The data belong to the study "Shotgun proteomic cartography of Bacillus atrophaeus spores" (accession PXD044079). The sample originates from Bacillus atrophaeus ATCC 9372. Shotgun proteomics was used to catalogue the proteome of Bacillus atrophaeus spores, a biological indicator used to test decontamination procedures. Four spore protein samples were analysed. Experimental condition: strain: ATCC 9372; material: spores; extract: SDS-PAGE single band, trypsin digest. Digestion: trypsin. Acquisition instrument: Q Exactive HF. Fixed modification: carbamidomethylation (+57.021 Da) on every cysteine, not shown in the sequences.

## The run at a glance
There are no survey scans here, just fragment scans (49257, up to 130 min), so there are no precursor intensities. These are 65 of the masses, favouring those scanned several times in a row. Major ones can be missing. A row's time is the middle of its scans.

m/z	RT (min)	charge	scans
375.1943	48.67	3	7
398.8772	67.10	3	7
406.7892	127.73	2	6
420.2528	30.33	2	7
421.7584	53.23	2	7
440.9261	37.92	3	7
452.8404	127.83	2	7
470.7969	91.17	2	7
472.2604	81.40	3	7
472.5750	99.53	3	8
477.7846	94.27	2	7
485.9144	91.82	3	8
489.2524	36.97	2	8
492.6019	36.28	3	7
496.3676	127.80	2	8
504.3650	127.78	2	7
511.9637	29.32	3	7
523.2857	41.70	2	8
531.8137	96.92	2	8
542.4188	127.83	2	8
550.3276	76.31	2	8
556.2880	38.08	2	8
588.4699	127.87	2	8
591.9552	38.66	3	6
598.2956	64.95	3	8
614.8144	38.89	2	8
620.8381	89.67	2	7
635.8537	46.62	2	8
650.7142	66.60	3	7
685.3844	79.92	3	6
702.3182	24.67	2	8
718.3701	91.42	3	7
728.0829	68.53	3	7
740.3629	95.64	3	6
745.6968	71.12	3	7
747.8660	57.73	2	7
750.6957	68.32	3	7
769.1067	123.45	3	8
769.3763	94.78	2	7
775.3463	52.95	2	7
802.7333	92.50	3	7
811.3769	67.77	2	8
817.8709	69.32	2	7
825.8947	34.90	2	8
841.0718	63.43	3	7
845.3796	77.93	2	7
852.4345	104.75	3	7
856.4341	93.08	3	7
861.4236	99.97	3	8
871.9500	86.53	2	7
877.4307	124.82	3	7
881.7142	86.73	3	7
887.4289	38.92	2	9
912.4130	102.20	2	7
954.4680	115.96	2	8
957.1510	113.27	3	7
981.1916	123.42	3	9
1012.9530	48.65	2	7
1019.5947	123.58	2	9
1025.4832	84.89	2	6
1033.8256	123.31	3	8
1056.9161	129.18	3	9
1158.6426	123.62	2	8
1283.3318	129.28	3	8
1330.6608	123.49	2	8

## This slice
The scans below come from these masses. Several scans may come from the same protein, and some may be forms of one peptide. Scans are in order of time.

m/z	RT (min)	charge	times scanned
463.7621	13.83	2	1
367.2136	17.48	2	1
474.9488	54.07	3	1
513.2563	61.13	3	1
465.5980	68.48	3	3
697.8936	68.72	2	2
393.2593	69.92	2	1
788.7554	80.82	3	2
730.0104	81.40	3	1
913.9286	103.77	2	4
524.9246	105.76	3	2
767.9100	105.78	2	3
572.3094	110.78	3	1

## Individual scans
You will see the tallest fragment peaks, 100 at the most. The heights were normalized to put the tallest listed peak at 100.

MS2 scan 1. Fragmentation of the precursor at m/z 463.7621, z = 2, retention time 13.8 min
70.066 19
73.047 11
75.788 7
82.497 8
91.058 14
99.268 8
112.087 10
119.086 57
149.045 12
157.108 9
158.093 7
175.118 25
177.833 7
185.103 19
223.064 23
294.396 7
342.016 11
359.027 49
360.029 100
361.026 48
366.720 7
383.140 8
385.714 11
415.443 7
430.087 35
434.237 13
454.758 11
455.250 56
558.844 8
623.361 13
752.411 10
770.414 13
Labelled peaks:
70.066,imm P
112.087,imm R-17
157.108,y1-18
158.093,y1-17
175.118,y1
385.714,y6^2
454.758,precursor-18^2
455.250,precursor-17^2
623.361,b5
752.411,b6
770.414,y6
First choice: RPQLQER
How sure: 0.95
Also possible: n/a
From: GTP cyclohydrolase 1 (folE, A0ABM5LY39)

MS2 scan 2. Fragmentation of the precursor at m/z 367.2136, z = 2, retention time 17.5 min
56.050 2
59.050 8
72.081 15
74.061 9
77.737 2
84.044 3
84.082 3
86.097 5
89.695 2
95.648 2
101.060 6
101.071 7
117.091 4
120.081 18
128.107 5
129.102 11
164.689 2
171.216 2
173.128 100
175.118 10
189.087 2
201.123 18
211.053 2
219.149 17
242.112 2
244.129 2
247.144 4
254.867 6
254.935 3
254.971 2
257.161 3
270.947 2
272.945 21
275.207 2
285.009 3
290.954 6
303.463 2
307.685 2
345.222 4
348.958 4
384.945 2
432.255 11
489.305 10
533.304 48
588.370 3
Labelled peaks:
72.081,imm V
74.061,a1
173.128,a2
175.118,y1
189.087,internal TS
201.123,b2
257.161,y2-17
307.685,y6-18^2
345.222,y3
432.255,y4
533.304,y5
First choice: TVTSAVR
How sure: 0.90
Also possible: n/a
From: GTP cyclohydrolase 1 (folE, A0ABM5LY39)

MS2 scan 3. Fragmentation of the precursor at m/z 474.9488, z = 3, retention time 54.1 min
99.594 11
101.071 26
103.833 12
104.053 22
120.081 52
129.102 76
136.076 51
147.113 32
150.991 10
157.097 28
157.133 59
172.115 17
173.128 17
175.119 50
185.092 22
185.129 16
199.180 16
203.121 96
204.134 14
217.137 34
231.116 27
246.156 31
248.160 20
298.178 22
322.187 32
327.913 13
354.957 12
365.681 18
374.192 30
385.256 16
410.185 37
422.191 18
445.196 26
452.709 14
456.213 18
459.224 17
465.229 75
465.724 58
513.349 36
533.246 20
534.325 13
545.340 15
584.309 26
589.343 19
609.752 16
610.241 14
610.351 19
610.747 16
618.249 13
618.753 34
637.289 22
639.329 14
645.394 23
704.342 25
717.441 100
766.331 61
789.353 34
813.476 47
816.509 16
Labelled peaks:
101.071,imm Q
129.102,y1-18
147.113,y1
157.097,a2
185.092,b2
204.134,y2
298.178,b3
610.351,b6
645.394,y6
813.476,y8
First choice: SPLLAQPAVVKDGK
How sure: 0.90
Also possible: n/a
From: GerKC1 (BATR1942_15855, A0ABM5M1Q6)

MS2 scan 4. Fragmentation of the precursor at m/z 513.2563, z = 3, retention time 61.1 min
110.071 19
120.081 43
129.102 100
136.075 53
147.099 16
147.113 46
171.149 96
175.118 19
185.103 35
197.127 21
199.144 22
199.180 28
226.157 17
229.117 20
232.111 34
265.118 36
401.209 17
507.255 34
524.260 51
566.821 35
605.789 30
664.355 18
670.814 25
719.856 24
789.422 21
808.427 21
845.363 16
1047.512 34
Labelled peaks:
129.102,y1-18
136.075,imm Y
147.113,y1
171.149,a2
199.144,b2
226.157,internal PK
229.117,internal VE
232.111,y4^2
507.255,precursor-18^3
524.260,y9^2
605.789,y10^2
1047.512,y9
First choice: VVEYPKDMLDSNK
How sure: 0.99
Also possible: n/a
From: GerKC1 (BATR1942_15855, A0ABM5M1Q6)

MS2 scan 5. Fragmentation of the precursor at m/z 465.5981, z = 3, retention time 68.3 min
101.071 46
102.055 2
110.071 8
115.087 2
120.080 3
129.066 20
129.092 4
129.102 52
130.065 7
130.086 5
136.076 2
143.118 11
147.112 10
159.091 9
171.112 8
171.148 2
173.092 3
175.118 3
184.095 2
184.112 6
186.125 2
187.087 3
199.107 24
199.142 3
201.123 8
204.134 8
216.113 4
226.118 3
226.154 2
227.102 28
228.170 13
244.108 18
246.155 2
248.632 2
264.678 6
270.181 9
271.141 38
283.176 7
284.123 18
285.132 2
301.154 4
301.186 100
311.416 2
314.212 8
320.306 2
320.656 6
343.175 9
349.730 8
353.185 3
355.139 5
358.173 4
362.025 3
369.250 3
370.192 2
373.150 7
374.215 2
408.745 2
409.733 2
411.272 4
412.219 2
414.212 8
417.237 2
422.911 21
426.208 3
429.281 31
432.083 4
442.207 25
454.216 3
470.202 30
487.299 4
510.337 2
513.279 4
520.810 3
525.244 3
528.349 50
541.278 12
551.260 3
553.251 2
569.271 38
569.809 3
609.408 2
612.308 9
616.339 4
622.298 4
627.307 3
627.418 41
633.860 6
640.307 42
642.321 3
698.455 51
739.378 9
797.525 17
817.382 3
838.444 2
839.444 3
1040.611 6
Labelled peaks:
101.071,a2
102.055,imm E
129.066,b2
129.102,y1-18
130.086,y1-17
143.118,internal VA-28
147.112,y1
159.091,imm W
171.112,internal VA
171.148,internal VV-28
186.125,y2-18
199.107,internal PE-28
199.142,internal VV
204.134,y2
216.113,internal GW-28
226.118,b3
226.154,internal KP
227.102,internal PE
228.170,internal VK
244.108,internal GW
264.678,y5^2
270.181,internal VAV
283.176,y3-18
284.123,internal PEG
301.186,y3
314.212,y6^2
343.175,internal GWV
349.730,y7^2
355.139,internal EGW-18
369.250,internal VAVV
373.150,internal EGW
411.272,y4-18
414.212,internal GWVA
422.911,y12^3
429.281,y4
470.202,internal PEGW
520.810,y10^2
528.349,y5
569.271,internal PEGWV
627.418,y6
633.860,y12^2
640.307,internal PEGWVA
698.455,y7
797.525,y8
First choice: GAPEGWVAVVKPGK
How sure: 0.99
Also possible: n/a
From: Large ribosomal subunit protein uL16 (rplP, A0ABN3ZGY1)

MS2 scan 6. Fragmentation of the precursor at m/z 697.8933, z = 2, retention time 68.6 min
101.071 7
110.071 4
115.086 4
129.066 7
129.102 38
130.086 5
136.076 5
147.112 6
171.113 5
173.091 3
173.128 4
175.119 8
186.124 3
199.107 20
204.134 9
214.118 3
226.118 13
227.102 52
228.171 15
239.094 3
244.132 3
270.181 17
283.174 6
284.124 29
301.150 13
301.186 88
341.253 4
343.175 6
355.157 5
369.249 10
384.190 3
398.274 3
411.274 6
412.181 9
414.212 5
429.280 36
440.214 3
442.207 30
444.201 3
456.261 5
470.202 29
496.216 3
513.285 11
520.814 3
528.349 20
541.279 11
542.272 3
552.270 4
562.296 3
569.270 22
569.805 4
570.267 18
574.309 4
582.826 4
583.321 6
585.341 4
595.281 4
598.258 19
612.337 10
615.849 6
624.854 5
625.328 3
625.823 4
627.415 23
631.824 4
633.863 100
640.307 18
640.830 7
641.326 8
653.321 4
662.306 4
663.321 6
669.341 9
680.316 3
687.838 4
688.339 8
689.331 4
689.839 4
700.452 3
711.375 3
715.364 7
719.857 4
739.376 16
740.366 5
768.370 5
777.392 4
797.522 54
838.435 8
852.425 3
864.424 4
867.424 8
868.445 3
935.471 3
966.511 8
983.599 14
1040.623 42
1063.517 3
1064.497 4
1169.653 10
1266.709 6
Same neutral mass as scan 5, in a different charge state and at about the same time. Shared peaks include scan 5's y2, y3, y4, y5, y6, y8, y10^2 and y12^2.
Labelled peaks:
101.071,a2
129.066,b2
129.102,y1-18
130.086,y1-17
147.112,y1
171.113,internal VA
186.124,y2-18
199.107,internal PE-28
204.134,y2
226.118,b3
227.102,internal PE
228.171,internal VK
270.181,internal VAV
283.174,y3-18
284.124,internal PEG
301.186,y3
343.175,internal GWV
355.157,b4
369.249,internal VAVV
384.190,a5
398.274,internal AVVK
412.181,b5
414.212,internal GWVA
429.280,y4
456.261,internal WVAV
470.202,internal PEGW
520.814,y10^2
528.349,y5
569.270,internal PEGWV
570.267,a6
585.341,y11^2
598.258,b6
624.854,y12-18^2
627.415,y6
633.863,y12^2
640.307,internal PEGWVA
740.366,a8
768.370,b8
797.522,y8
867.424,b9
966.511,b10
983.599,y9
1040.623,y10
1169.653,y11
1266.709,y12
First choice: GAPEGWVAVVKPGK
How sure: 0.99
Also possible: n/a
From: Large ribosomal subunit protein uL16 (rplP, A0ABN3ZGY1)

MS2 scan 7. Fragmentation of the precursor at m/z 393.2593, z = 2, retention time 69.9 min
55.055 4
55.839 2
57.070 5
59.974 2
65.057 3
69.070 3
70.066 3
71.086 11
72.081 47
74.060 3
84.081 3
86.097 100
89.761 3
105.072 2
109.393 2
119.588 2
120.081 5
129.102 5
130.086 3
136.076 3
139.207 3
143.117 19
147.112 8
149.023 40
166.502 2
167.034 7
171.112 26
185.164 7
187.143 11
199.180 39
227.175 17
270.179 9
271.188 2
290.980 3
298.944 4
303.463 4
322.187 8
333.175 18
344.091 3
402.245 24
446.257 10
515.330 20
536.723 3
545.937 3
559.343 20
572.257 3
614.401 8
Labelled peaks:
84.081,imm K-17
86.097,imm L/I
129.102,y1-18
130.086,y1-17
143.117,internal IG-28
147.112,y1
171.112,internal IG
199.180,a2
227.175,b2
333.175,y3
446.257,y4
559.343,y5
First choice: ILLIGEK
How sure: 0.90
Also possible: n/a
From: GerKC1 (BATR1942_15855, A0ABM5M1Q6)

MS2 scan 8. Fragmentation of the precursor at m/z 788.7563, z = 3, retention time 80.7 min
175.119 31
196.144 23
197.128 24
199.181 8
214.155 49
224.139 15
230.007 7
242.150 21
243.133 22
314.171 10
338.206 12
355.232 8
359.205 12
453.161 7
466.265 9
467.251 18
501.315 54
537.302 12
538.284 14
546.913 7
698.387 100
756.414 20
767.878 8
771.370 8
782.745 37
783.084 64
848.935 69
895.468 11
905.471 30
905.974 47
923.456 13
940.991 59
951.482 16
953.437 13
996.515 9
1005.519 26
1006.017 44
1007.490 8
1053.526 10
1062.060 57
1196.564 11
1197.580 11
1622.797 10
Labelled peaks:
175.119,y1
214.155,a2
224.139,b2-18
242.150,b2
243.133,internal LE
314.171,internal LEA
338.206,b3-17
355.232,b3
466.265,b4-18
467.251,b4-17
501.315,y4
537.302,b5-18
538.284,b5-17
698.387,y12^2
782.745,precursor-18^3
783.084,precursor-17^3
848.935,y15^2
905.471,y16^2
905.974,y16^2+i
923.456,b17-18^2
940.991,y17^2
951.482,b9-18
996.515,y18-18^2
1005.519,y18^2
1006.017,y18^2+i
1053.526,y19-17^2
1062.060,y19^2
1622.797,y14-17
First choice: QILEAIGEDPNREGLLDTPKR
How sure: 0.90
Also possible: n/a
From: GTP cyclohydrolase 1 (folE, A0ABM5LY39)

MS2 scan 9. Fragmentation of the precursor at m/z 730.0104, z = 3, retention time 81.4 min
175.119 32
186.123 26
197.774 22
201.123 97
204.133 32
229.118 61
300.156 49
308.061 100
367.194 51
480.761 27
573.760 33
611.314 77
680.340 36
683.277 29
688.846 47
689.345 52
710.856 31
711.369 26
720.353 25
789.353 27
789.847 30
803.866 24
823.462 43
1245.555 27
Labelled peaks:
186.123,y2-18
201.123,a2
204.133,y2
229.118,b2
300.156,b3
367.194,y3
480.761,y8^2
611.314,y5
683.277,b11^2
789.353,b13^2
823.462,y7
First choice: DIAFHSMCEHHLVPFYGK
How sure: 0.90
Also possible: n/a
From: GTP cyclohydrolase 1 (folE, A0ABM5LY39)

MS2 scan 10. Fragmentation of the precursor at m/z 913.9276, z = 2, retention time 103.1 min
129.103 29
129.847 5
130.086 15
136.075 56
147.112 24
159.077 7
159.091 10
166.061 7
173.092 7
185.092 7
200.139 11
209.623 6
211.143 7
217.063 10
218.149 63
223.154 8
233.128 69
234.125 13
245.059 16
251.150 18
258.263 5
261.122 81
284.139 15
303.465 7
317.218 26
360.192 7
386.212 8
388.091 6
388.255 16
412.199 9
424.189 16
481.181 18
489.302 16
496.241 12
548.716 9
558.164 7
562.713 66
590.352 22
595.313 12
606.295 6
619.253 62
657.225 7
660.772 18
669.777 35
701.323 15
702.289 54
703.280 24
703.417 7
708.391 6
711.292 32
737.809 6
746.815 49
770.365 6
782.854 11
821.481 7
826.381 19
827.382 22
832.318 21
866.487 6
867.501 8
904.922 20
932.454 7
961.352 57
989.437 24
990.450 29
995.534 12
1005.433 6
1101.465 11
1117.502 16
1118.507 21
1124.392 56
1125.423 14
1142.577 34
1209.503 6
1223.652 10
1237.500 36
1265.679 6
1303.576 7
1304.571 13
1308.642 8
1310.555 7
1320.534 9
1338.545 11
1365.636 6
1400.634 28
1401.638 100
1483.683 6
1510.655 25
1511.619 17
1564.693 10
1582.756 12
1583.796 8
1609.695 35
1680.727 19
Labelled peaks: no assignments
First choice: no confident match

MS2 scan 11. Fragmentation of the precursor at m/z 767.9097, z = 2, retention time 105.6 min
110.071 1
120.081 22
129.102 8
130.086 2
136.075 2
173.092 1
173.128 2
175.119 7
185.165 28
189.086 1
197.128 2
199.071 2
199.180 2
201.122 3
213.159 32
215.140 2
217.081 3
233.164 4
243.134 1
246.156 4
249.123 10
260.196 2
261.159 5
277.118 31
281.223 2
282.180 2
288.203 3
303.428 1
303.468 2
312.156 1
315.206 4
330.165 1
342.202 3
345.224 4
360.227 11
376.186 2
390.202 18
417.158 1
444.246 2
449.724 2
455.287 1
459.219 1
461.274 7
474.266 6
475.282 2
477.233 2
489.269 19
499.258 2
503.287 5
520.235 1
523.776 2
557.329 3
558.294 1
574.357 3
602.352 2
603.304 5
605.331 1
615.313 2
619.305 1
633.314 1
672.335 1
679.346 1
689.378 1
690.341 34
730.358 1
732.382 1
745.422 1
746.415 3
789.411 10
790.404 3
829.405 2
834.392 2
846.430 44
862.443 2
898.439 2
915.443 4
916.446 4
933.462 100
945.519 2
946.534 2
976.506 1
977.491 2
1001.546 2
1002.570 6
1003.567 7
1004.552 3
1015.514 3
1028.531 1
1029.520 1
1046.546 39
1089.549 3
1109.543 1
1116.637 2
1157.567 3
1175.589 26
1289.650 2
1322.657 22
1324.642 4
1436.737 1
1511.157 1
Labelled peaks:
120.081,imm F
173.128,internal IS-28
175.119,y1
185.165,a2
189.086,internal SE-28
199.071,internal SE-18
201.122,internal IS
213.159,b2
215.140,internal EI-28
217.081,internal SE
233.164,internal LF-28
243.134,internal EI
246.156,y2
249.123,internal FE-28
261.159,internal LF
277.118,internal FE
312.156,internal EIS-18
330.165,internal EIS
345.224,y3
360.227,b3
390.202,internal LFE
461.274,a4
474.266,y4
477.233,internal FEIS
489.269,b4
503.287,internal LFEI
523.776,y10^2
574.357,a5
602.352,b5
603.304,y5
672.335,y6-18
690.341,y6
789.411,y7
829.405,y8-17
846.430,y8
915.443,y9-18
916.446,y9-18+i
933.462,y9
1028.531,y10-18
1029.520,y10-17
1046.546,y10
1175.589,y11
1289.650,b12
1322.657,y12
First choice: VLFEISGVSEEVAR
How sure: 0.99
Also possible: n/a
From: Large ribosomal subunit protein uL16 (rplP, A0ABN3ZGY1)

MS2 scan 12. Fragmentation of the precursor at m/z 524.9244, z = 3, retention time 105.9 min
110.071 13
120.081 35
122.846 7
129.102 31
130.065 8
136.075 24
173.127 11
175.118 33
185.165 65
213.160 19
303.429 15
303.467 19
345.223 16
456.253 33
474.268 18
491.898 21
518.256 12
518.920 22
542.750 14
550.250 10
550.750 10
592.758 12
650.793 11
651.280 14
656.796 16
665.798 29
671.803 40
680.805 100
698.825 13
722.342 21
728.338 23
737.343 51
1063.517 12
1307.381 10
Labelled peaks:
120.081,imm F
175.118,y1
185.165,a2
213.160,b2
345.223,y3
456.253,y4-18
474.268,y4
491.898,y13^3
518.920,precursor-18^3
542.750,y10^2
671.803,y12-18^2
680.805,y12^2
728.338,y13-18^2
737.343,y13^2
First choice: VLFEISGVSEEVAR with a calcium ion in place of two protons (+37.947 Da) (unlocalised)
How sure: 0.40
Also possible: n/a
From: Large ribosomal subunit protein uL16 (rplP, A0ABN3ZGY1), if the peptide is right

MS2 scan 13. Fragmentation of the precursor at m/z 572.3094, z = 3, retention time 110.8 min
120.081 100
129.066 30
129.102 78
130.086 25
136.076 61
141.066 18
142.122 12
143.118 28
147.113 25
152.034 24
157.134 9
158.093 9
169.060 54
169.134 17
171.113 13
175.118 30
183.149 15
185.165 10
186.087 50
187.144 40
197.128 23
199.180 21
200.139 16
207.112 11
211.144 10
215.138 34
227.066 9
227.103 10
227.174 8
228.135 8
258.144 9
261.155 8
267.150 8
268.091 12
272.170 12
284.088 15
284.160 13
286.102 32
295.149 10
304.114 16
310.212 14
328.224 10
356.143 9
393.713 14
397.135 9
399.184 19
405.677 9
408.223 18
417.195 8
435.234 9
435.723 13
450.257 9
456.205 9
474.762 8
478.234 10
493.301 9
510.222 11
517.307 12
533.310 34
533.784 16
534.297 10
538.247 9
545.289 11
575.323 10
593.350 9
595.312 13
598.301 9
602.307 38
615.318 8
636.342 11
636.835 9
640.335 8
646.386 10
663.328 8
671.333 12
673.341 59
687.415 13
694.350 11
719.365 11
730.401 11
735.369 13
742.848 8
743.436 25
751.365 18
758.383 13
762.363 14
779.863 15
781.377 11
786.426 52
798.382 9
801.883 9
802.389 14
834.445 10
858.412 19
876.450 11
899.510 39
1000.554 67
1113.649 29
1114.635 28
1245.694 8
Labelled peaks:
120.081,imm F
129.102,y1-18
130.086,y1-17
147.113,y1
158.093,a2
169.060,b2-17
186.087,b2
261.155,y2
284.088,b3-17
286.102,internal DST-18
304.114,internal DST
310.212,internal TLL-18
328.224,internal TLL
393.713,y7^2
408.223,y3
417.195,internal DSTL
450.257,y8^2
545.289,y4
602.307,y5
673.341,y6
719.365,b14-17^2
786.426,y7
899.510,y8
1000.554,y9
1113.649,y10
First choice: GQDSTLLTLLAGHFNK
How sure: 0.99
Also possible: n/a
From: GerKC1 (BATR1942_15855, A0ABM5M1Q6)

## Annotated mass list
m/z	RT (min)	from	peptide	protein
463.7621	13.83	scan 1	RPQLQER	folE
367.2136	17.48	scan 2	TVTSAVR	folE
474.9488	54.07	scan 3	SPLLAQPAVVKDGK	GerKC1 (A0ABM5M1Q6)
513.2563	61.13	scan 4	VVEYPKDMLDSNK	GerKC1 (A0ABM5M1Q6)
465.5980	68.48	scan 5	GAPEGWVAVVKPGK	rplP
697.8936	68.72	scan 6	GAPEGWVAVVKPGK	rplP
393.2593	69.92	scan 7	ILLIGEK	GerKC1 (A0ABM5M1Q6)
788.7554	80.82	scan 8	QILEAIGEDPNREGLLDTPKR	folE
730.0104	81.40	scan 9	DIAFHSMCEHHLVPFYGK	folE
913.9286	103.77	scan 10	not assigned	-
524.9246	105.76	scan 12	VLFEISGVSEEVAR with a calcium ion in place of two protons (+37.947 Da); the site is not settled (only a guess)	rplP, if the peptide is right
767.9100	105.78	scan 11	VLFEISGVSEEVAR	rplP
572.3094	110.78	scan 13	GQDSTLLTLLAGHFNK	GerKC1 (A0ABM5M1Q6)

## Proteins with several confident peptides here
- Scans 1, 2, 8 and 9: 4 peptides of GTP cyclohydrolase 1 (folE, A0ABM5LY39). These scans cover residues 15-35, 71-88, 116-122 and 163-169 of its 190 residues.
- Scans 3, 4, 7 and 13: 4 peptides of GerKC1 (BATR1942_15855, A0ABM5M1Q6). These scans cover residues 101-107, 126-139, 222-237 and 290-302 of its 377 residues.
- Scans 5, 6 and 11: 2 peptides of Large ribosomal subunit protein uL16 (rplP, A0ABN3ZGY1). These scans cover residues 88-115 of its 144 residues. Scan 12 may belong here too.